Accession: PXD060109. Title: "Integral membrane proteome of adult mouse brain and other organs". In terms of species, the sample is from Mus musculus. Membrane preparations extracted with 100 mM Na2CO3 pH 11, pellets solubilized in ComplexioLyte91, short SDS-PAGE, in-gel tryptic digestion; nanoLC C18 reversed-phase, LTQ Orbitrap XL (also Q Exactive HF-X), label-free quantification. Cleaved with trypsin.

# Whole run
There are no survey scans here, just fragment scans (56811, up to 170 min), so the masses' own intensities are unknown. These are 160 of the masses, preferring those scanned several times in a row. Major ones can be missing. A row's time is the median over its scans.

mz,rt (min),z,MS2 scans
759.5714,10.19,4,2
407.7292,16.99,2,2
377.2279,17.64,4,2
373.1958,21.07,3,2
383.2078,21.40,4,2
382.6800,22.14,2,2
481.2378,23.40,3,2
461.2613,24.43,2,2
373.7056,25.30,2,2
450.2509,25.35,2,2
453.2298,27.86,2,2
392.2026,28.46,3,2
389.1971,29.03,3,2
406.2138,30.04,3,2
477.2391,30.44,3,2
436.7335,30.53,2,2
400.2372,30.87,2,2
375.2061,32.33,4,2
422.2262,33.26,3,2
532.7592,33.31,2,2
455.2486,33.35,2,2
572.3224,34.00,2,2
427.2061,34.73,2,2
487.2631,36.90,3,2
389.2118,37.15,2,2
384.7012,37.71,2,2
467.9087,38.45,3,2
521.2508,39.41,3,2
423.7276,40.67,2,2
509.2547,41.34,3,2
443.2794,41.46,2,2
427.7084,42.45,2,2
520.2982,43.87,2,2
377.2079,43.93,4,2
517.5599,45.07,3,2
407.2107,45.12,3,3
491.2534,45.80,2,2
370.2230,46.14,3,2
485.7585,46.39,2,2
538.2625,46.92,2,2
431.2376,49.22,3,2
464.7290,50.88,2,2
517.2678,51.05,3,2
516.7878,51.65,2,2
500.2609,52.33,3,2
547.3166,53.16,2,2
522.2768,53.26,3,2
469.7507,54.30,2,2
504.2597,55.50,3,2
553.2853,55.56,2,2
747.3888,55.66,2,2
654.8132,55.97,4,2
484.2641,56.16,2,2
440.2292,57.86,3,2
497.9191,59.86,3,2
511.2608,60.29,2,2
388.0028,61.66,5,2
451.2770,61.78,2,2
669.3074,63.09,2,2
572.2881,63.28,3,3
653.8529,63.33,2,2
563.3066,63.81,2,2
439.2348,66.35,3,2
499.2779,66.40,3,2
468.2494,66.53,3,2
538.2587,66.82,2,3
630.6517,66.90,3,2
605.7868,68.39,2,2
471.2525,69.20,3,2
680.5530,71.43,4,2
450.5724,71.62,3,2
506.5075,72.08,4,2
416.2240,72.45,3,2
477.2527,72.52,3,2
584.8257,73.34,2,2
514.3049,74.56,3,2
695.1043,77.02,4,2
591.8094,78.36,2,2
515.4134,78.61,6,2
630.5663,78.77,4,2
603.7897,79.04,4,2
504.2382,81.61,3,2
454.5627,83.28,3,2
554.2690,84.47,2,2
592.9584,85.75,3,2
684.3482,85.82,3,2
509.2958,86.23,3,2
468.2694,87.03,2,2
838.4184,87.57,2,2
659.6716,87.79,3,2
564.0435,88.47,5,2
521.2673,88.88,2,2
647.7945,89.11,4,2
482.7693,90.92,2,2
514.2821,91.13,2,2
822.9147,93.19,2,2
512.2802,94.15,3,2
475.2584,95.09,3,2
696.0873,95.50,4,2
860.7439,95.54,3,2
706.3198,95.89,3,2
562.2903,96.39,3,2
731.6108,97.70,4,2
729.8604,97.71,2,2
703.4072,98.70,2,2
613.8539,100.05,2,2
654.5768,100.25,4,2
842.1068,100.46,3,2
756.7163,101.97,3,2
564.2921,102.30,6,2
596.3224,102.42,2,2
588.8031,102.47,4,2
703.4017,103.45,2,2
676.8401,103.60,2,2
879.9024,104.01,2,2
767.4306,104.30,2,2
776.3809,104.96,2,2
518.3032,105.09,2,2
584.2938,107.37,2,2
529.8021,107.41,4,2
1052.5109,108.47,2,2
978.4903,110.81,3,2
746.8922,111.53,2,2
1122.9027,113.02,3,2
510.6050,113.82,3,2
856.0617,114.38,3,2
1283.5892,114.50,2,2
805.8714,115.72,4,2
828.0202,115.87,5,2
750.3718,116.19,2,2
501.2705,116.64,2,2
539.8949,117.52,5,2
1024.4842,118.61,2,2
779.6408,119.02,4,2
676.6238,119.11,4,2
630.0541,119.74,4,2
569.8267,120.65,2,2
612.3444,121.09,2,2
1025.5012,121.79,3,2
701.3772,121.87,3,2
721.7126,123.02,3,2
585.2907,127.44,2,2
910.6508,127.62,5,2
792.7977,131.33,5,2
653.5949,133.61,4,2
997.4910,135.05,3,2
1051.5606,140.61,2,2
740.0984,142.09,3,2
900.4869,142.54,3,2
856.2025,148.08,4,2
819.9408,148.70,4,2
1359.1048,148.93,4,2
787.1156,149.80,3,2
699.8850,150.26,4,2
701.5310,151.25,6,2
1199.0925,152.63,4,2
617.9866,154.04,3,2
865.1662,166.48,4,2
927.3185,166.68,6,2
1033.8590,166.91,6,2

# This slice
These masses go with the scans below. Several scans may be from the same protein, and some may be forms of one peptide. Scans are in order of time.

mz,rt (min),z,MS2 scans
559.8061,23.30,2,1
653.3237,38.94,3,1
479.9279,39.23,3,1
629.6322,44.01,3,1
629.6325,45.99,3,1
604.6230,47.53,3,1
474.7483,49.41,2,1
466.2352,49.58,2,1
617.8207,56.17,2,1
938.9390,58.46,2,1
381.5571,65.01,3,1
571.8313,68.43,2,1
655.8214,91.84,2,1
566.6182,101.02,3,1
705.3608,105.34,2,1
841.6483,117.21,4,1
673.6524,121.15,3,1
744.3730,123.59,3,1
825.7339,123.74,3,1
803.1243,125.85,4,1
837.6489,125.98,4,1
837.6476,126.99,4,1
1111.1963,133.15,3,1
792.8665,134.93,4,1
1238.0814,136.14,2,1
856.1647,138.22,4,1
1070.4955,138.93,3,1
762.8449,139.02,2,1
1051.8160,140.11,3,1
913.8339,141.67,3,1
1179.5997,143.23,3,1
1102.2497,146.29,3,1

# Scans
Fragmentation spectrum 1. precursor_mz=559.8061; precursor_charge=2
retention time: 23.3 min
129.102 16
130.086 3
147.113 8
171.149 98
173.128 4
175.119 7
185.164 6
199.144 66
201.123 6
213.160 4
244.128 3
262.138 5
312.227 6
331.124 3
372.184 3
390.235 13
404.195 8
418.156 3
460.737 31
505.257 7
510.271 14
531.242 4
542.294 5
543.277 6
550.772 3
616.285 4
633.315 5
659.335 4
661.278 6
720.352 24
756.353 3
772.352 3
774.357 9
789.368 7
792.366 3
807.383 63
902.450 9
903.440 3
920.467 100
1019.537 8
What it could be:
- VVLSSQDKDK - very strong
Protein: BOS complex subunit NOMO1 (Nomo1, Q6GQT9)
Ions assigned:
y_1-H2O+ 129.10
y_1-NH3+ 130.09
y_1+ 147.11
a_2+ 171.15
internal-LS-CO 173.13
internal-VL-CO 185.16
b_2+ 199.14
internal-LS 201.12
internal-VL 213.16
y_2-H2O+ 244.13
y_2+ 262.14
b_3+ 312.23
internal-SQD 331.12
internal-QDK 372.18
y_3+ 390.24
y_7++ 404.20
internal-SSQD 418.16
y_8++ 460.74
y_4+ 505.26
y_9++ 510.27
y_5+ 633.32
y_6+ 720.35
y_7-H2O+ 789.37
y_7+ 807.38
y_8-H2O+ 902.45
y_8-NH3+ 903.44
y_8+ 920.47
y_9+ 1019.54

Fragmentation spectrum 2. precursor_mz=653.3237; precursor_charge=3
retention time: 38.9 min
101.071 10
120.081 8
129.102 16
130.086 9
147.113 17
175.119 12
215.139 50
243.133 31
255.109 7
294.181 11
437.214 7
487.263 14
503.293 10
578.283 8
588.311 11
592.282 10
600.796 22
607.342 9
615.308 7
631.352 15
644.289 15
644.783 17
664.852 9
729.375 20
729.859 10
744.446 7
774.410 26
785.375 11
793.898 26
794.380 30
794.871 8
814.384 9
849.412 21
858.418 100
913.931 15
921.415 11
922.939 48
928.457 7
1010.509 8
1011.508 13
What it could be:
- LEEEEDRGQQLQAERK - very strong
Protein: a variant or close relative of Myosin-11 (Myh11, O08638)
Ions assigned:
immonium Q 101.07
y_1-H2O+ 129.10
y_1-NH3+ 130.09
y_1+ 147.11
a_2+ 215.14
b_2+ 243.13
y_4+ 503.29
y_10++ 607.34
y_5+ 631.35
y_11++ 664.85
y_12++ 729.38
y_13++ 793.90
y_14-H2O++ 849.41
y_14++ 858.42
y_15-H2O++ 913.93
y_15++ 922.94

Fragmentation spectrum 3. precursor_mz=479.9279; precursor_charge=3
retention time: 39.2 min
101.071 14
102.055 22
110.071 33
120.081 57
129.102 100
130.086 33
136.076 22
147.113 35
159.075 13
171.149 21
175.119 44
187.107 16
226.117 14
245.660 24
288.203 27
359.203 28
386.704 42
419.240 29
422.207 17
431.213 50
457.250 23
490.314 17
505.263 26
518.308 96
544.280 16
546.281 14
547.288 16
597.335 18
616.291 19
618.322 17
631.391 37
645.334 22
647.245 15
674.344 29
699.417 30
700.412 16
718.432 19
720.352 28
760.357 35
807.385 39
Relative to scan 1, the neutral mass is about 319.16 Da heavier. Recurring here: that scan's y_1+, y_4+, y_6+ and y_7+. Shifted by that mass: that scan's b_2+ to 518.31 (b_4+ here), b_3+ to 631.39 (b_5+ here).
What it could be:
- YRVVLSSQDKDK - very strong
Protein: BOS complex subunit NOMO1 (Nomo1, Q6GQT9)
Ions assigned:
immonium Q 101.07
y_1-H2O+ 129.10
y_1-NH3+ 130.09
immonium Y 136.08
y_1+ 147.11
y_3-NH3++ 187.11
b_3+ 419.24
a_4+ 490.31
y_4+ 505.26
b_4+ 518.31
y_5-NH3+ 616.29
b_5+ 631.39
b_6-H2O+ 700.41
y_6+ 720.35
y_7+ 807.39

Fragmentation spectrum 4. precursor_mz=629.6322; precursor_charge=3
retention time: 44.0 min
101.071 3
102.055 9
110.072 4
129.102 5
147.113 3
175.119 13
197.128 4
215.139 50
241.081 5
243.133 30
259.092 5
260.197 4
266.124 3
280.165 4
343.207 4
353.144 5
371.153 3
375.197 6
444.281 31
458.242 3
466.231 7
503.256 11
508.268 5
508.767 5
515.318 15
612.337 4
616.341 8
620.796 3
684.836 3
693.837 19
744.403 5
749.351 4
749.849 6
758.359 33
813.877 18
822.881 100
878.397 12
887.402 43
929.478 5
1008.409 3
What it could be:
- LEEEED[+57.0215]RGQQLQAER - weak
- LEEEE[+57.0215]DRGQQLQAER - very weak
The peaks do not settle the modification site.
Protein: a variant or close relative of Myosin-11 (Myh11, O08638), if the peptide is right
Ions assigned for the leading candidate:
immonium Q 101.07
immonium E 102.06
y_1+ 175.12
a_2+ 215.14
internal-EE-H2O 241.08
b_2+ 243.13
internal-EE 259.09
y_3+ 375.20
y_4+ 503.26
y_5+ 616.34
y_11-H2O++ 684.84
y_11++ 693.84
y_6+ 744.40
y_12-H2O++ 749.35
y_12-NH3++ 749.85
y_12++ 758.36
y_13-H2O++ 813.88
y_13++ 822.88
y_14-H2O++ 878.40
y_14++ 887.40
y_8+ 929.48

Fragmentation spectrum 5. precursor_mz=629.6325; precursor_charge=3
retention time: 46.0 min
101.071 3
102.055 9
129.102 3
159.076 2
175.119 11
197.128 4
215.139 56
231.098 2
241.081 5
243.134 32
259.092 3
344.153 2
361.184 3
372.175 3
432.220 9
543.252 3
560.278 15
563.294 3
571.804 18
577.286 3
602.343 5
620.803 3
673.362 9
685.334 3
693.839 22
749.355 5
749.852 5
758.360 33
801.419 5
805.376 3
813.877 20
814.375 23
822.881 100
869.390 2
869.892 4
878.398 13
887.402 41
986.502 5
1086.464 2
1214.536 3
Compared with scan 2, the neutral mass is about 71.07 Da lighter. Shared peaks include that scan's b_2+. Moved by the same mass, divided by the ion's charge: scan 2's y_4+ to 432.22 (y_3+ here), y_5+ to 560.28 (y_4+ here), y_10++ to 571.80 (y_9++ here), y_12++ to 693.84 (y_11++ here), y_13++ to 758.36 (y_12++ here).
What it could be:
- LEEEEDRGQQLQAE[+57.0215]R - strong
Protein: a variant or close relative of Myosin-11 (Myh11, O08638)
Ions assigned:
immonium Q 101.07
immonium E 102.06
y_1+ 175.12
a_2+ 215.14
internal-EE-CO 231.10
internal-EE-H2O 241.08
b_2+ 243.13
internal-EE 259.09
y_2-NH3+ 344.15
y_2+ 361.18
b_3+ 372.18
y_3+ 432.22
y_4-NH3+ 543.25
y_4+ 560.28
y_9-NH3++ 563.29
y_9++ 571.80
y_10-NH3++ 620.80
y_5+ 673.36
y_11++ 693.84
y_12-H2O++ 749.36
y_12-NH3++ 749.85
y_12++ 758.36
y_6+ 801.42
y_13-H2O++ 813.88
y_13-NH3++ 814.38
y_13++ 822.88
y_14-H2O++ 878.40
y_14++ 887.40
y_8+ 986.50
b_9+ 1086.46
b_10+ 1214.54

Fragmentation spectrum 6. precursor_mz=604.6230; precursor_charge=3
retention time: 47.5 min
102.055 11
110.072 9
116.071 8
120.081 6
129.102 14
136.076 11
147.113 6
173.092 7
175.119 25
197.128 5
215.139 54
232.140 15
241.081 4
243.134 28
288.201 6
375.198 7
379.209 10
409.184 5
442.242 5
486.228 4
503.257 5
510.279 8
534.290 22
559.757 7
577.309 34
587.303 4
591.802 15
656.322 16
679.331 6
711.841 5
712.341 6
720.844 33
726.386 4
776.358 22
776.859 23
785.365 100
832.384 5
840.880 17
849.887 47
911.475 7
What it could be: unassigned

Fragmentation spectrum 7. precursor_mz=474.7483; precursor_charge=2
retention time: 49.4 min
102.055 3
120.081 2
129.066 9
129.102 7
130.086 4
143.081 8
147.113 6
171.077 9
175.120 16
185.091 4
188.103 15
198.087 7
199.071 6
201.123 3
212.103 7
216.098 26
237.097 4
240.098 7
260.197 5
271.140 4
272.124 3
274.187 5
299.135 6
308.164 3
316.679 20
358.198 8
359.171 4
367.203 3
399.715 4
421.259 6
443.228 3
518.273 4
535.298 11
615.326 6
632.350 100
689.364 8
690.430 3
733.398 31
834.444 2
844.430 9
What it could be:
- NTTPNFVR - very strong
Protein: a variant or close relative of Myosin-11 (Myh11, O08638)
Ions assigned:
immonium F 120.08
y_1+ 175.12
a_2+ 188.10
b_2-H2O+ 198.09
b_2-NH3+ 199.07
internal-PN 212.10
b_2+ 216.10
y_2+ 274.19
b_3-H2O+ 299.14
y_5-NH3++ 308.16
y_5++ 316.68
y_6-H2O++ 358.20
internal-PNF 359.17
y_6++ 367.20
y_3+ 421.26
y_4-NH3+ 518.27
y_4+ 535.30
y_5-NH3+ 615.33
y_5+ 632.35
y_6+ 733.40
y_7+ 834.44

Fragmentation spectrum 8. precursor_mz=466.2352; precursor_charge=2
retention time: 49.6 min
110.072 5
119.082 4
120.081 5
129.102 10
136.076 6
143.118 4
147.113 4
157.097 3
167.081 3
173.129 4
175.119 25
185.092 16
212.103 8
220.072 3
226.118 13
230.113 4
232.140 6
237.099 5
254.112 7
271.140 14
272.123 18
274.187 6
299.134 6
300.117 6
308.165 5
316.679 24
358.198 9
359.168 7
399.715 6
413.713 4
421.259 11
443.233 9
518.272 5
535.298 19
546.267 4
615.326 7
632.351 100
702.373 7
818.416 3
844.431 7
Compared with scan 7, the neutral mass is about 17.03 Da lighter. Shared peaks include scan 7's y_1+, y_2+, y_3+, y_4+, y_5+ and y_5++.
What it could be:
- N[-17.0265]TTPNFVR - moderate
Protein: a variant or close relative of Myosin-11 (Myh11, O08638), if the peptide is right
Ions assigned:
immonium F 120.08
y_1+ 175.12
internal-PN 212.10
a_3+ 272.12
y_2+ 274.19
b_3+ 300.12
y_5-NH3++ 308.17
y_5++ 316.68
y_6-H2O++ 358.20
internal-PNF 359.17
y_3+ 421.26
y_4-NH3+ 518.27
y_4+ 535.30
y_5-NH3+ 615.33
y_5+ 632.35

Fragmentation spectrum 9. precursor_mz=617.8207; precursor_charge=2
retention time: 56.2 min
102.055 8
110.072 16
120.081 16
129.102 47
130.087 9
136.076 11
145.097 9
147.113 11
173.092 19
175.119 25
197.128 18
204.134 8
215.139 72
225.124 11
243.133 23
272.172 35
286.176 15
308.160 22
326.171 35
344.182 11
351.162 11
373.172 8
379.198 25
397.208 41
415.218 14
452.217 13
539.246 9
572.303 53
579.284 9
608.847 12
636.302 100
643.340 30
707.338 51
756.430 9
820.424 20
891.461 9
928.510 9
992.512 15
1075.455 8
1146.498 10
What it could be:
- ITAEIFSPNDK - strong
Protein: Oxysterol-binding protein-related protein 9 (Osbpl9, A2A8Z1)
Ions assigned:
immonium E 102.06
immonium F 120.08
y_1-H2O+ 129.10
y_1-NH3+ 130.09
y_1+ 147.11
b_2-H2O+ 197.13
b_2+ 215.14
b_3+ 286.18
b_4-H2O+ 397.21
b_4+ 415.22
y_6+ 707.34
y_7+ 820.42

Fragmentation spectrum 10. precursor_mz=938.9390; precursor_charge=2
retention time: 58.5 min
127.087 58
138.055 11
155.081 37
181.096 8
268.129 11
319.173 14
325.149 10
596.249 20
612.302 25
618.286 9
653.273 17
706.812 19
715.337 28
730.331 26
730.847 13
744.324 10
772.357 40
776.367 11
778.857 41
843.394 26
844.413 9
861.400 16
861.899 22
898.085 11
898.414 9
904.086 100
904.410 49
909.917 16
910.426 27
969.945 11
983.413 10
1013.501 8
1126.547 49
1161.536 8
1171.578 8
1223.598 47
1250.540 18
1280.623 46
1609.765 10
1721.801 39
What it could be: unidentified

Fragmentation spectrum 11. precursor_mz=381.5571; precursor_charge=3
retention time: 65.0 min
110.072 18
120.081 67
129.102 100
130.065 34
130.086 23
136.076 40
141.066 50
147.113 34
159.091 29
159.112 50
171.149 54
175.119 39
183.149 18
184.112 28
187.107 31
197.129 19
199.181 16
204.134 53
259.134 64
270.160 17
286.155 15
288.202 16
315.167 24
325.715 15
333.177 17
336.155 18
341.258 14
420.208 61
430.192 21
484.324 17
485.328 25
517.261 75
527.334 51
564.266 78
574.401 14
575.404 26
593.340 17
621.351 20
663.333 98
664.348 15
What it could be:
- KLVWVPSE[+57.0215]K - weak
- KLVWVPSEK[+57.0215] - very weak
The peaks do not settle the modification site.
Protein: Myosin-11 (Myh11, O08638), if the peptide is right
Ions assigned for the leading candidate:
y_1-H2O+ 129.10
y_1-NH3+ 130.09
y_1+ 147.11
immonium W 159.09
y_4++ 259.13
y_2-H2O+ 315.17
y_2+ 333.18
b_3+ 341.26
y_3+ 420.21
y_4+ 517.26
b_4+ 527.33

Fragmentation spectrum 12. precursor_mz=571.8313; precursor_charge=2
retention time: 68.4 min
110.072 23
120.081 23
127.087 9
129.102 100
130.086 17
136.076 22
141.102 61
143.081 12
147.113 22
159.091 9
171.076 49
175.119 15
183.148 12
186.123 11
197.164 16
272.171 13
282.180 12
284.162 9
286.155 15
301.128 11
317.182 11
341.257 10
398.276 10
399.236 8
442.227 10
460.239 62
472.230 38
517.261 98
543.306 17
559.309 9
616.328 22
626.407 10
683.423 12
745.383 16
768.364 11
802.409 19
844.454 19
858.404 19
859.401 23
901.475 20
What it could be:
- K[+57.0215]LVWVPSEK - weak
- [+57.0215]-KLVWVPSEK - very weak
The peaks do not settle the modification site.
Protein: Myosin-11 (Myh11, O08638), if the peptide is right
Ions assigned for the leading candidate:
y_1-H2O+ 129.10
y_1-NH3+ 130.09
y_1+ 147.11
immonium W 159.09
b_2-NH3+ 282.18
internal-VPS 284.16
b_3+ 398.28
internal-LVW 399.24
y_4-H2O+ 442.23
y_4+ 460.24
y_5+ 559.31
b_5+ 683.42
y_6+ 745.38
y_7+ 844.45

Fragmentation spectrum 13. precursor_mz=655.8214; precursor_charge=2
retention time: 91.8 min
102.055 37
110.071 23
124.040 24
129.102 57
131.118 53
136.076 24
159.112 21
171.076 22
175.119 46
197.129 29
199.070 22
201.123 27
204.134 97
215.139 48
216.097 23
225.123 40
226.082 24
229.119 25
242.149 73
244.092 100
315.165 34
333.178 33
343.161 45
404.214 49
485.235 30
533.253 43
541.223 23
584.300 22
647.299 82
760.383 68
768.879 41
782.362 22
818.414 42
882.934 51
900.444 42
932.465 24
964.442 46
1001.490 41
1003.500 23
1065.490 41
What it could be:
- QEVAGTPHSGAEK - weak
Protein: Tyrosine-protein phosphatase non-receptor type 12 (Ptpn12, P35831), if the peptide is right
Ions assigned:
immonium E 102.06
immonium H 110.07
y_1-H2O+ 129.10
y_4+ 404.21
b_5+ 485.24
parent-NH3++ 647.30
b_10+ 964.44

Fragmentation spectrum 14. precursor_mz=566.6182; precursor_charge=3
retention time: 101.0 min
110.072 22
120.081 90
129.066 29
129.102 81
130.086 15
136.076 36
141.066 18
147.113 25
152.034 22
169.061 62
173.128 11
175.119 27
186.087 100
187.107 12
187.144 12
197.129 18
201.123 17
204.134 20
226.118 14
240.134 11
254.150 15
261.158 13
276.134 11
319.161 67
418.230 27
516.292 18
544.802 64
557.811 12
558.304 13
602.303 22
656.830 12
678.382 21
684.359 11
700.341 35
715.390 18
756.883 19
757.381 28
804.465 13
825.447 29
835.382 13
What it could be:
- GQLSDDEKFLFVD[+57.0215]K - moderate
Protein: Myosin-11 (Myh11, O08638), if the peptide is right
Ions assigned:
immonium F 120.08
y_1-H2O+ 129.10
y_1-NH3+ 130.09
y_1+ 147.11
b_2-NH3+ 169.06
internal-LS-CO 173.13
b_2+ 186.09
internal-LS 201.12
internal-FL 261.16
y_2+ 319.16
y_3+ 418.23
y_10++ 656.83
y_5+ 678.38
y_11++ 700.34
y_12++ 756.88
y_12++ isotope 757.38
y_6+ 825.45

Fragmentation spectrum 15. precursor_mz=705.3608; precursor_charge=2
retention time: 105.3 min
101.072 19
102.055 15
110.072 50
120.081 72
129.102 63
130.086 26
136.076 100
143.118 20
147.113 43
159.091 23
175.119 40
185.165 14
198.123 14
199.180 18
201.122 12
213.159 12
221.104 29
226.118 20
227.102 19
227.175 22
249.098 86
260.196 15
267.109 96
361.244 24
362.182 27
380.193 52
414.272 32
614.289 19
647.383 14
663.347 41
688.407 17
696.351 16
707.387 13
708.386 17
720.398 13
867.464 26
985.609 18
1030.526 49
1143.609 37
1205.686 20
What it could be:
- EHLYFEMVTIK - very strong
Protein: BOS complex subunit NOMO1 (Nomo1, Q6GQT9)
Ions assigned:
a_1+ 102.06
immonium H 110.07
immonium F 120.08
y_1-H2O+ 129.10
y_1-NH3+ 130.09
immonium Y 136.08
y_1+ 147.11
internal-VT 201.12
b_2-H2O+ 249.10
y_2+ 260.20
b_2+ 267.11
y_3+ 361.24
b_3-H2O+ 362.18
b_3+ 380.19
parent-H2O++ 696.35
y_6+ 720.40
y_7+ 867.46
y_8+ 1030.53
y_9+ 1143.61

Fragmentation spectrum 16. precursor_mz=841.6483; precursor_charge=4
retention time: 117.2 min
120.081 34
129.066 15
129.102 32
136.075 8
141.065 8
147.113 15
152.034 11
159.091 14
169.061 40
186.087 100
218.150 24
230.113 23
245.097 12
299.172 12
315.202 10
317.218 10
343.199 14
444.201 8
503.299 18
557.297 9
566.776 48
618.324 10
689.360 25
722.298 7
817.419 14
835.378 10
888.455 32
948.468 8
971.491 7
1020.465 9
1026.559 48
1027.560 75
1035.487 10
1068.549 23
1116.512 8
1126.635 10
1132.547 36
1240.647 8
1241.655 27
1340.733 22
What it could be:
- GQLSDDEKFLFVDKNFM[+15.9949]NSPM[+15.9949]AQADWVAK - strong
Protein: Myosin-11 (Myh11, O08638)
Ions assigned:
immonium F 120.08
y_1-H2O+ 129.10
y_1+ 147.11
immonium W 159.09
b_2-NH3+ 169.06
b_2+ 186.09
y_2+ 218.15
internal-PM[+15.9949] 245.10
b_3+ 299.17
y_3+ 317.22
internal-VDK 343.20
y_4+ 503.30
y_10++ 566.78
y_5+ 618.32
y_6+ 689.36
y_7+ 817.42
y_8+ 888.46
y_9-CH4SO+ 971.49
b_9+ 1020.47
y_9+ 1035.49
y_10-CH4SO+ 1068.55
b_19++ 1116.51
y_10+ 1132.55

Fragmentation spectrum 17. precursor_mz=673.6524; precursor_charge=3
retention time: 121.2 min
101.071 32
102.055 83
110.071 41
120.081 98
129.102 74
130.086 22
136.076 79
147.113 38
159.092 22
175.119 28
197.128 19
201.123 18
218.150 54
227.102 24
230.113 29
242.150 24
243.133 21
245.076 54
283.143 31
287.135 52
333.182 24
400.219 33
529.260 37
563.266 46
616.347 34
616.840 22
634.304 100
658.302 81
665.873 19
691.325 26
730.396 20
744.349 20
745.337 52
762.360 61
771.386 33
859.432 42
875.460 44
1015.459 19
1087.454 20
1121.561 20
What it could be:
- [+57.0215]-TQLEELEDELQATEDAK - moderate
Protein: a variant or close relative of Myosin-11 (Myh11, O08638), if the peptide is right
Ions assigned:
immonium Q 101.07
immonium E 102.06
y_1-H2O+ 129.10
y_1-NH3+ 130.09
y_1+ 147.11
y_2-NH3+ 201.12
y_2+ 218.15
internal-QL 242.15
internal-LE 243.13
internal-ED 245.08
b_2+ 287.14
b_3+ 400.22
b_4+ 529.26
y_5+ 563.27
y_6+ 634.30
b_5+ 658.30
y_7-H2O+ 744.35
y_7-NH3+ 745.34
y_7+ 762.36
b_6+ 771.39
b_8+ 1015.46

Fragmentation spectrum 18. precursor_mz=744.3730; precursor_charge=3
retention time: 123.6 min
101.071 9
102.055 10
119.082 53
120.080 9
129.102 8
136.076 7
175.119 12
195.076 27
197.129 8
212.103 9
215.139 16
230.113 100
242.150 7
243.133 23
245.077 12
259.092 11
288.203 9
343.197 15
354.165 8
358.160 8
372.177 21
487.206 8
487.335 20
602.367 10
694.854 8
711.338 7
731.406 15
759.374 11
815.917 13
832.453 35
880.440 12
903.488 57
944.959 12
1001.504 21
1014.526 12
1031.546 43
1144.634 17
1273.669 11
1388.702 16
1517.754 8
What it could be:
- TQLEELEDELQATEDAKLR - very strong
Protein: a variant or close relative of Myosin-11 (Myh11, O08638)
Ions assigned:
immonium Q 101.07
immonium E 102.06
y_1+ 175.12
b_2-H2O+ 212.10
internal-LE-CO 215.14
b_2+ 230.11
internal-QL 242.15
internal-LE 243.13
internal-ED 245.08
internal-EE 259.09
y_2+ 288.20
b_3+ 343.20
internal-LEE-H2O 354.17
internal-LED 358.16
internal-LEE 372.18
internal-ELED 487.21
y_4+ 487.34
y_5+ 602.37
y_12++ 694.85
y_6+ 731.41
y_13++ 759.37
y_14++ 815.92
y_7+ 832.45
y_15++ 880.44
y_8+ 903.49
y_16++ 944.96
y_17++ 1001.50
y_9-NH3+ 1014.53
y_9+ 1031.55
y_10+ 1144.63
y_11+ 1273.67
y_12+ 1388.70
y_13+ 1517.75

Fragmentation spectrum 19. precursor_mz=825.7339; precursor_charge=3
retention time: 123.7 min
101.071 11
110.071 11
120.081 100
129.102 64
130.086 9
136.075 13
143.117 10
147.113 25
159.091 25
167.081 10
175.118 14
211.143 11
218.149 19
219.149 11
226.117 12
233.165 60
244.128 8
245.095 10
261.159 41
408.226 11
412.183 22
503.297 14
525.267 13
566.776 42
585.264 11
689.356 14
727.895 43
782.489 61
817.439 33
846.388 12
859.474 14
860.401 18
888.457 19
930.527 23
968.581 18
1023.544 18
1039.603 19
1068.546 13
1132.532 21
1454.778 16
Against scan 16, the neutral mass is about 888.38 Da lighter. Recurring here: that scan's y_1+, y_2+, y_4+, y_6+, y_8+, y_10+ and y_10++.
What it could be:
- FLFVDKNFMNSPM[+15.9949]AQADWVAK - strong
Protein: Myosin-11 (Myh11, O08638)
Ions assigned:
immonium Q 101.07
immonium F 120.08
y_1-H2O+ 129.10
y_1-NH3+ 130.09
y_1+ 147.11
immonium W 159.09
y_2+ 218.15
a_2+ 233.17
internal-DK 244.13
internal-PM[+15.9949] 245.10
b_2+ 261.16
b_3+ 408.23
y_4+ 503.30
y_10++ 566.78
y_6+ 689.36
y_8+ 888.46
y_10-CH4SO+ 1068.55
y_10+ 1132.53
Further peaks fit a co-eluting peptide: GIEGAQASPLVPGAGEIINTDNIIK, 3+, precursor 826.45. Ions: y_7+ 817.44, y_8+ 930.53, b_11+ 1023.54, y_14+ 1454.78

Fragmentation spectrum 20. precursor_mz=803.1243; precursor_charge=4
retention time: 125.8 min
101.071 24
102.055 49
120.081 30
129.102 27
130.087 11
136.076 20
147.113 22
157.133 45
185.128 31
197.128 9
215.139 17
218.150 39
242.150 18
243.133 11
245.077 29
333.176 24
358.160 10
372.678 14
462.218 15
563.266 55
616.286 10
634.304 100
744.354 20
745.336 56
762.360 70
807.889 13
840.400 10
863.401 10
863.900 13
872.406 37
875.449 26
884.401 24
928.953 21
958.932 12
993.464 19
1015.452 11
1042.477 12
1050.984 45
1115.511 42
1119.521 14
What it could be: not identified

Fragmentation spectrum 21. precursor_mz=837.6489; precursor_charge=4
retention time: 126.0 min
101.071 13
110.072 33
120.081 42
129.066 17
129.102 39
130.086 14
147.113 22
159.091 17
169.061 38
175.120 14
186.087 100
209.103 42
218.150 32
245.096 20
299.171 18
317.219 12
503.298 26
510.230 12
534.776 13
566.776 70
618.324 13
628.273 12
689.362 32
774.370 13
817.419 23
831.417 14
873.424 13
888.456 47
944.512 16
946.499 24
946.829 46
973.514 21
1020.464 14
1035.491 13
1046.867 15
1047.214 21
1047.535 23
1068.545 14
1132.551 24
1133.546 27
Relative to scan 16, this peptide measures about 16.00 Da lighter. Shared peaks include scan 16's y_4+, y_5+, y_6+, y_7+, y_8+, y_9+, y_10+ and y_10++.
What it could be:
- GQLSDDEKFLFVDKNFMNSPM[+15.9949]AQADWVAK - very strong
Protein: Myosin-11 (Myh11, O08638)
Ions assigned:
immonium Q 101.07
immonium F 120.08
y_1-H2O+ 129.10
y_1-NH3+ 130.09
y_1+ 147.11
immonium W 159.09
b_2-NH3+ 169.06
b_2+ 186.09
y_2+ 218.15
internal-PM[+15.9949] 245.10
b_3+ 299.17
y_3+ 317.22
y_4+ 503.30
y_10-CH4SO++ 534.78
y_10++ 566.78
y_5+ 618.32
y_6+ 689.36
y_7+ 817.42
y_8+ 888.46
b_9+ 1020.46
y_9+ 1035.49
y_10-CH4SO+ 1068.55
y_10+ 1132.55
b_10+ 1133.55

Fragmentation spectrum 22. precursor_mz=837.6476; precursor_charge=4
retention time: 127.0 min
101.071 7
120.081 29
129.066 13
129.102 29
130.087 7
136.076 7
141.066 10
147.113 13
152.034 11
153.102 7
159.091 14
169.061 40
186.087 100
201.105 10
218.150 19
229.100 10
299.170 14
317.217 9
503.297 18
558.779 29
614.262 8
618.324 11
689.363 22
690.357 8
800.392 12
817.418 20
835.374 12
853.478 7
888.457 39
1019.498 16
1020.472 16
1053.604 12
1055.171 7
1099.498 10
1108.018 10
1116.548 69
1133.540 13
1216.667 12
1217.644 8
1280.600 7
Same precursor as scan 21. A modification may sit on another residue here, which would move the fragments between the two sites. Recurring here: that scan's y_1+, y_2+, y_3+, y_4+, y_5+, y_6+, y_7+ and y_8+.
What it could be:
- GQLSDDEKFLFVDKNFM[+15.9949]NSPMAQADWVAK - very strong
Protein: Myosin-11 (Myh11, O08638)
Ions assigned:
immonium Q 101.07
immonium F 120.08
y_1-H2O+ 129.10
y_1-NH3+ 130.09
y_1+ 147.11
immonium W 159.09
b_2-NH3+ 169.06
b_2+ 186.09
internal-PM-CO 201.11
y_2+ 218.15
internal-PM 229.10
b_3+ 299.17
y_3+ 317.22
y_4+ 503.30
y_10++ 558.78
internal-PMAQAD 614.26
y_5+ 618.32
y_6+ 689.36
y_7-NH3+ 800.39
y_7+ 817.42
y_8+ 888.46
y_9+ 1019.50
b_9+ 1020.47
y_19-NH3++ 1099.50
y_19++ 1108.02
y_10+ 1116.55
b_10+ 1133.54

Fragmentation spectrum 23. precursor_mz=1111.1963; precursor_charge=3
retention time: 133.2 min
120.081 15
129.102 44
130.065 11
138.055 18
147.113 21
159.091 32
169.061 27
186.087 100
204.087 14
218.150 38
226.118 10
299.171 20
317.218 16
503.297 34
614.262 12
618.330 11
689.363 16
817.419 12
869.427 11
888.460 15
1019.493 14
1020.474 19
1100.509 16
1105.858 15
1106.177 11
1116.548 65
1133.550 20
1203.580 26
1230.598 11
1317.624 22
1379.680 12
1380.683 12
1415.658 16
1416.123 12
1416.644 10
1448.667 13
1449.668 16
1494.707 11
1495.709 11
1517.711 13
Against scan 22, this peptide measures about 15.99 Da lighter. The peaks in common include that scan's y_3+, y_4+, y_5+, y_6+, y_7+, y_8+, y_9+ and y_10+.
What it could be:
- GQLSDDEKFLFVDKNFMNSPMAQADWVAK - very strong
Protein: Myosin-11 (Myh11, O08638)
Ions assigned:
immonium F 120.08
y_1-H2O+ 129.10
y_1+ 147.11
immonium W 159.09
b_2-NH3+ 169.06
b_2+ 186.09
y_2+ 218.15
b_3+ 299.17
y_3+ 317.22
y_4+ 503.30
internal-PMAQAD 614.26
y_5+ 618.33
y_6+ 689.36
y_7+ 817.42
y_8+ 888.46
y_9+ 1019.49
y_10+ 1116.55
b_10+ 1133.55
y_11+ 1203.58
y_12+ 1317.62
b_12+ 1379.68
b_12+ isotope 1380.68
y_13+ 1448.67
y_13+ isotope 1449.67
b_13+ 1494.71
b_13+ isotope 1495.71

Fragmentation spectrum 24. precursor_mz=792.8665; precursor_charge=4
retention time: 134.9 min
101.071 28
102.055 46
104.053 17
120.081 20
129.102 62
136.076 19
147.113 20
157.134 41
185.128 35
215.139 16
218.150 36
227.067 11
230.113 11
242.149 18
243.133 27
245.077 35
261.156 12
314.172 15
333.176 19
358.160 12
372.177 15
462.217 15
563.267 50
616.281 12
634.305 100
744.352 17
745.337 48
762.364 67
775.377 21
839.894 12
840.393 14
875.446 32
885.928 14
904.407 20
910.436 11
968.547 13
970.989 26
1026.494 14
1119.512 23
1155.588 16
What it could be:
- ALETQM[+15.9949]EEMKTQLEELEDELQATEDAK - weak
- ALETQMEEM[+15.9949]KTQLEELEDELQATEDAK - weak
The peaks do not settle the modification site.
Protein: a variant or close relative of Myosin-11 (Myh11, O08638)
Ions assigned for the leading candidate:
immonium Q 101.07
immonium E 102.06
immonium M 104.05
y_1-H2O+ 129.10
y_1+ 147.11
a_2+ 157.13
b_2+ 185.13
internal-LE-CO 215.14
y_2+ 218.15
internal-ED-H2O 227.07
internal-TQ 230.11
internal-QL 242.15
internal-LE 243.13
internal-ED 245.08
b_3+ 314.17
y_3+ 333.18
internal-LED 358.16
internal-LEE 372.18
y_4+ 462.22
y_5+ 563.27
y_6+ 634.31
y_7-H2O+ 744.35
y_7-NH3+ 745.34
y_7+ 762.36
b_14++ 839.89
b_14++ isotope 840.39
y_8+ 875.45
b_15++ 904.41
y_10+ 1119.51

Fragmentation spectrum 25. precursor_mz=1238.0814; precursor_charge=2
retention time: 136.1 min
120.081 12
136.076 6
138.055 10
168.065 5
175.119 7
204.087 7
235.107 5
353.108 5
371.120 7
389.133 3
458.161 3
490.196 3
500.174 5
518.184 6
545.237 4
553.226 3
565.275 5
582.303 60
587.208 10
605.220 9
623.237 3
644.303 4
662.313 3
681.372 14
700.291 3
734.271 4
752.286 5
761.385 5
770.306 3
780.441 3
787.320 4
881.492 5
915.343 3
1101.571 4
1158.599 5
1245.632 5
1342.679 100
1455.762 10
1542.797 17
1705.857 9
What it could be:
- EDGSFSFYSLPSGGYTVVPFYR - very strong
Protein: BOS complex subunit NOMO1 (Nomo1, Q6GQT9)
Ions assigned:
immonium F 120.08
immonium Y 136.08
y_1+ 175.12
internal-SF 235.11
b_4-H2O+ 371.12
b_4+ 389.13
b_5-H2O+ 518.18
internal-FSFY 545.24
y_4-NH3+ 565.28
y_4+ 582.30
b_6-H2O+ 605.22
b_6+ 623.24
y_5+ 681.37
b_7-H2O+ 752.29
b_7+ 770.31
y_6+ 780.44
y_7+ 881.49
b_8-H2O+ 915.34
y_9+ 1101.57
y_10+ 1158.60
y_11+ 1245.63
y_12+ 1342.68
y_13+ 1455.76
y_14+ 1542.80
y_15+ 1705.86

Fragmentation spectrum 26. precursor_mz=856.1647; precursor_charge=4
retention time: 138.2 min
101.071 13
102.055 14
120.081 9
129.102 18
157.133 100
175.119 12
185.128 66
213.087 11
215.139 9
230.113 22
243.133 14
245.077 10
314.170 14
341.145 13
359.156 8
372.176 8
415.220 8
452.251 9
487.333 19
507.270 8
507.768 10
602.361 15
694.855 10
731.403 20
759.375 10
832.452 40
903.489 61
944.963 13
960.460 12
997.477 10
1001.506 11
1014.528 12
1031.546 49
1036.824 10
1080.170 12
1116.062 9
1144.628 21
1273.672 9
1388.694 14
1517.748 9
Against scan 18, the neutral mass is about 1190.53 Da heavier. Recurring here: scan 18's y_10+, y_11+, y_12+, y_12++, y_13+, y_13++, y_16++ and y_17++.
What it could be:
- ALETQMEEMKTQLEELEDELQATEDAKLR - very strong
Protein: a variant or close relative of Myosin-11 (Myh11, O08638)
Ions assigned:
immonium Q 101.07
immonium E 102.06
a_2+ 157.13
y_1+ 175.12
b_2+ 185.13
internal-LE-CO 215.14
internal-TQ 230.11
internal-LE 243.13
internal-ED 245.08
b_3+ 314.17
internal-ETQ-H2O 341.15
internal-ETQ 359.16
internal-LEE 372.18
b_4+ 415.22
y_8++ 452.25
y_4+ 487.33
y_9-H2O++ 507.27
y_9-NH3++ 507.77
y_5+ 602.36
y_12++ 694.86
y_6+ 731.40
y_13++ 759.38
y_7+ 832.45
y_8+ 903.49
y_16++ 944.96
y_24+++ 960.46
y_17++ 1001.51
y_9-NH3+ 1014.53
y_9+ 1031.55
y_26+++ 1036.82
y_19++ 1116.06
y_10+ 1144.63
y_11+ 1273.67
y_12+ 1388.69
y_13+ 1517.75

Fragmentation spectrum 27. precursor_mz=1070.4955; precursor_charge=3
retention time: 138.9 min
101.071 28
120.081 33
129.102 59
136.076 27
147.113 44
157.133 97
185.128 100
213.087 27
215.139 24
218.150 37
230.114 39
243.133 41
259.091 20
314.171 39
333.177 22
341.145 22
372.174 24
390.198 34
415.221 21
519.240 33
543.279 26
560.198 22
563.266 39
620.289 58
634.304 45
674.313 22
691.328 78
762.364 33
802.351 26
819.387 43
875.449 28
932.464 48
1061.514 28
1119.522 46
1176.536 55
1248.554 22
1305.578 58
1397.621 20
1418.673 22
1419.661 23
What it could be:
- ALETQMEEMKTQLEELEDELQATED[+57.0215]AK - weak
- ALETQMEEMKTQLEELEDELQATE[+57.0215]DAK - very weak
The peaks do not settle the modification site.
Protein: a variant or close relative of Myosin-11 (Myh11, O08638), if the peptide is right
Ions assigned for the leading candidate:
immonium Q 101.07
y_1-H2O+ 129.10
y_1+ 147.11
a_2+ 157.13
b_2+ 185.13
internal-LE-CO 215.14
y_2+ 218.15
internal-TQ 230.11
internal-LE 243.13
internal-EE 259.09
b_3+ 314.17
internal-LEE 372.17
y_3+ 390.20
b_4+ 415.22
y_4+ 519.24
b_5+ 543.28
y_5+ 620.29
b_6+ 674.31
y_6+ 691.33
y_7-NH3+ 802.35
y_7+ 819.39
y_8+ 932.46
y_9+ 1061.51
y_10+ 1176.54
y_11+ 1305.58
y_12+ 1418.67

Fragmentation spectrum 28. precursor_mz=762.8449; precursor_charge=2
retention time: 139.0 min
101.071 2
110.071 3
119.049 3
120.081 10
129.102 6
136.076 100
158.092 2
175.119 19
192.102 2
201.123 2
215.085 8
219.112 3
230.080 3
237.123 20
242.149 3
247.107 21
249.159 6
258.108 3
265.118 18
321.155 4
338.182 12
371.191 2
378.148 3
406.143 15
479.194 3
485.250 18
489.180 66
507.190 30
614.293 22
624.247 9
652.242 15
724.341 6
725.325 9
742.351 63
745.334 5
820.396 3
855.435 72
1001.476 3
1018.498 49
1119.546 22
What it could be:
- C[+39.9949]VYTYIQEFYR - moderate
Protein: Isoform L2 of Smoothelin (Smtn, Q921U8-2) (or a close relative), if the peptide is right
Ions assigned:
immonium Q 101.07
immonium F 120.08
immonium Y 136.08
y_1-NH3+ 158.09
y_1+ 175.12
a_2+ 215.09
internal-YT-CO 237.12
internal-IQ 242.15
internal-YT-H2O 247.11
internal-QE 258.11
internal-YT 265.12
y_2-NH3+ 321.16
y_2+ 338.18
internal-IQE 371.19
a_3+ 378.15
b_3+ 406.14
a_4+ 479.19
y_3+ 485.25
b_4-H2O+ 489.18
b_4+ 507.19
y_4+ 614.29
b_5-H2O+ 652.24
y_5-H2O+ 724.34
y_5-NH3+ 725.33
y_5+ 742.35
y_6+ 855.44
y_7-NH3+ 1001.48
y_7+ 1018.50
y_8+ 1119.55

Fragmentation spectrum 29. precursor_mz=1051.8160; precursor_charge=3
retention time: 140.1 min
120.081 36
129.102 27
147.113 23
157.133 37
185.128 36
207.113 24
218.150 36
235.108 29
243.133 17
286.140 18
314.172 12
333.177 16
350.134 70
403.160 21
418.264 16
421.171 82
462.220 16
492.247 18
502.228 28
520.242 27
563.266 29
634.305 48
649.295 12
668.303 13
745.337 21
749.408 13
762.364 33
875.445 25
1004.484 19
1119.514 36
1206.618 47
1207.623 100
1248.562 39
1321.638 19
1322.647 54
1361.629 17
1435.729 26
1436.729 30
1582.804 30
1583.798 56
What it could be:
- ALETQMEEMKTQ[+0.9840]LEELEDELQATEDAK - weak
- ALETQ[+0.9840]MEEMKTQLEELEDELQATEDAK - weak
The peaks do not settle the modification site.
Protein: a variant or close relative of Myosin-11 (Myh11, O08638)
Ions assigned for the leading candidate:
y_1-H2O+ 129.10
y_1+ 147.11
a_2+ 157.13
b_2+ 185.13
y_2+ 218.15
b_3+ 314.17
y_3+ 333.18
y_4+ 462.22
y_5+ 563.27
y_6+ 634.31
y_7-NH3+ 745.34
y_7+ 762.36
y_8+ 875.45
y_9+ 1004.48
y_10+ 1119.51
y_11+ 1248.56

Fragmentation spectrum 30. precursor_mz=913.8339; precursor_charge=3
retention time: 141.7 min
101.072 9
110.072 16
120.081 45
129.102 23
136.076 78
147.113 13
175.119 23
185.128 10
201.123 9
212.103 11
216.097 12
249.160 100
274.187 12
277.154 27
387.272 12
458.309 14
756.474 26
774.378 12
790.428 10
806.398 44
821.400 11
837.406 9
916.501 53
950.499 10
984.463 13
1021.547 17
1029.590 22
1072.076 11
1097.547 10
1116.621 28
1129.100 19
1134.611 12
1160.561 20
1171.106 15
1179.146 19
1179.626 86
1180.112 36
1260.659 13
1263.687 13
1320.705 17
What it could be:
- IAPNTPQLADLIATGFSIC[+57.0215]GQIAIVR - very strong
Protein: BOS complex subunit NOMO1 (Nomo1, Q6GQT9)
Ions assigned:
immonium Q 101.07
immonium F 120.08
y_1+ 175.12
b_2+ 185.13
y_2+ 274.19
y_3+ 387.27
y_4+ 458.31
y_7+ 756.47
y_8+ 916.50
y_9+ 1029.59
y_10+ 1116.62
b_11+ 1134.61
y_11+ 1263.69
y_12+ 1320.71

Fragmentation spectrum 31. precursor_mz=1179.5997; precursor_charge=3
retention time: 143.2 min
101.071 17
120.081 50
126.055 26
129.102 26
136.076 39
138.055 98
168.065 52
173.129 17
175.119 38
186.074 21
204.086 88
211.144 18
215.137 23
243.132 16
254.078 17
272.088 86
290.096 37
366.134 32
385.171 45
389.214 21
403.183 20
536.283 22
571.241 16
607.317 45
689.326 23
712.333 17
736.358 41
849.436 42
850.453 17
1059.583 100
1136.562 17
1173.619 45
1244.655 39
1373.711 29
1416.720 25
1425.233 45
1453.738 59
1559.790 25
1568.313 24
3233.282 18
What it could be:
- DSSITQGPSFAYGELEKQLLQANPILEAFGNAK - strong
Protein: a variant or close relative of Myosin-11 (Myh11, O08638)
Ions assigned:
immonium Q 101.07
immonium F 120.08
y_1-H2O+ 129.10
immonium Y 136.08
internal-PI 211.14
internal-IT 215.14
internal-EL 243.13
b_3-H2O+ 272.09
b_3+ 290.10
b_4-H2O+ 385.17
y_4+ 389.21
b_4+ 403.18
y_5+ 536.28
y_6+ 607.32
y_7+ 736.36
y_8+ 849.44
y_10+ 1059.58
y_11+ 1173.62
y_12+ 1244.66

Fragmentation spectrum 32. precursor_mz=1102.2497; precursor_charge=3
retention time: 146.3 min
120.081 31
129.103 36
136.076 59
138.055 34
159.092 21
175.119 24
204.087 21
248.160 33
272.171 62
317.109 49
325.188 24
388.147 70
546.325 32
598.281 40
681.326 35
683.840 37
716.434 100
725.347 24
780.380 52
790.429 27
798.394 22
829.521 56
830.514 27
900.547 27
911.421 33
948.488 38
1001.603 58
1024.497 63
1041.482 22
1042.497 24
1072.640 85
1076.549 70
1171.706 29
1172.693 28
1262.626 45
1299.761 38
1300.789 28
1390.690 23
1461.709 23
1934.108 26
What it could be:
- [+57.0215]-SGDAPLTVNELGTAYVSATTGAVATALGLNALTK - very weak
Protein: Sideroflexin-1 (Sfxn1, Q99JR1), if the peptide is right
Ions assigned:
y_1-H2O+ 129.10
immonium Y 136.08
y_2+ 248.16
b_3+ 317.11
b_4+ 388.15
y_5+ 546.33
b_6+ 598.28
b_7-H2O+ 681.33
y_7+ 716.43
b_8-H2O+ 780.38
b_8+ 798.39
y_8+ 829.52
y_9+ 900.55
y_10+ 1001.60
b_10+ 1041.48
y_11+ 1072.64
y_12+ 1171.71
y_14+ 1299.76

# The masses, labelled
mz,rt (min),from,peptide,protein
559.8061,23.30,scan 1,VVLSSQDKDK,Nomo1
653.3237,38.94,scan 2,LEEEEDRGQQLQAERK,a variant or close relative of Myh11
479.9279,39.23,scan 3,YRVVLSSQDKDK,Nomo1
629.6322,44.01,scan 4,LEEEED[+57.0215]RGQQLQAER (only a guess),"a variant or close relative of Myh11, if the peptide is right"
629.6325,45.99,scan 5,LEEEEDRGQQLQAE[+57.0215]R,a variant or close relative of Myh11
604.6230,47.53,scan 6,unassigned,-
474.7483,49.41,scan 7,NTTPNFVR,a variant or close relative of Myh11
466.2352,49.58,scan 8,N[-17.0265]TTPNFVR (uncertain),"a variant or close relative of Myh11, if the peptide is right"
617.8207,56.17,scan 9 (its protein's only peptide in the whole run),ITAEIFSPNDK,Osbpl9 (rests on one peptide)
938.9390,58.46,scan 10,unassigned,-
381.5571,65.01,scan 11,KLVWVPSE[+57.0215]K (only a guess),"Myh11, if the peptide is right"
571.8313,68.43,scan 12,K[+57.0215]LVWVPSEK (only a guess),"Myh11, if the peptide is right"
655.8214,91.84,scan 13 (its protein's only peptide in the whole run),QEVAGTPHSGAEK (uncertain),"Ptpn12, if the peptide is right (rests on one peptide)"
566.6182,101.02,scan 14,GQLSDDEKFLFVD[+57.0215]K (uncertain),"Myh11, if the peptide is right"
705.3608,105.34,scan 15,EHLYFEMVTIK,Nomo1
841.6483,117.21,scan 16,GQLSDDEKFLFVDKNFM[+15.9949]NSPM[+15.9949]AQADWVAK,Myh11
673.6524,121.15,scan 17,[+57.0215]-TQLEELEDELQATEDAK (uncertain),"a variant or close relative of Myh11, if the peptide is right"
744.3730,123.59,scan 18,TQLEELEDELQATEDAKLR,a variant or close relative of Myh11
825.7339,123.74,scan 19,FLFVDKNFMNSPM[+15.9949]AQADWVAK,Myh11
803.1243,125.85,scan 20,unassigned,-
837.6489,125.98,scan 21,GQLSDDEKFLFVDKNFMNSPM[+15.9949]AQADWVAK,Myh11
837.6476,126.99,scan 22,GQLSDDEKFLFVDKNFM[+15.9949]NSPMAQADWVAK,Myh11
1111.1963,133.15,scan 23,GQLSDDEKFLFVDKNFMNSPMAQADWVAK,Myh11
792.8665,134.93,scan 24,ALETQM[+15.9949]EEMKTQLEELEDELQATEDAK (site uncertain),a variant or close relative of Myh11
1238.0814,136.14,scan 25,EDGSFSFYSLPSGGYTVVPFYR,Nomo1
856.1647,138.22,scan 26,ALETQMEEMKTQLEELEDELQATEDAKLR,a variant or close relative of Myh11
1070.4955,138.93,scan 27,ALETQMEEMKTQLEELEDELQATED[+57.0215]AK (only a guess),"a variant or close relative of Myh11, if the peptide is right"
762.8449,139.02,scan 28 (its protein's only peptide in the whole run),C[+39.9949]VYTYIQEFYR (uncertain),"Smtn (or a close relative), if the peptide is right (rests on one peptide)"
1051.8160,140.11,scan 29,ALETQMEEMKTQ[+0.9840]LEELEDELQATEDAK (site uncertain),a variant or close relative of Myh11
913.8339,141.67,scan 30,IAPNTPQLADLIATGFSIC[+57.0215]GQIAIVR,Nomo1
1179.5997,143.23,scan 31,DSSITQGPSFAYGELEKQLLQANPILEAFGNAK,a variant or close relative of Myh11
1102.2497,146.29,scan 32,[+57.0215]-SGDAPLTVNELGTAYVSATTGAVATALGLNALTK (only a guess),"Sfxn1, if the peptide is right"

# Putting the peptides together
- Scans 1, 3, 15, 25 and 30: 5 peptides of BOS complex subunit NOMO1 (Nomo1, Q6GQT9). These scans cover residues 267-288, 374-410 and 421-432 of its 1214 residues.
- Scans 2, 5, 7, 16, 18, 19, 21, 22, 23, 24, 26, 29 and 31: 9 peptides of Myosin-11 (Myh11, O08638) or of its close relatives. Scans 4, 8, 11, 12, 14, 17 and 27 may belong here too.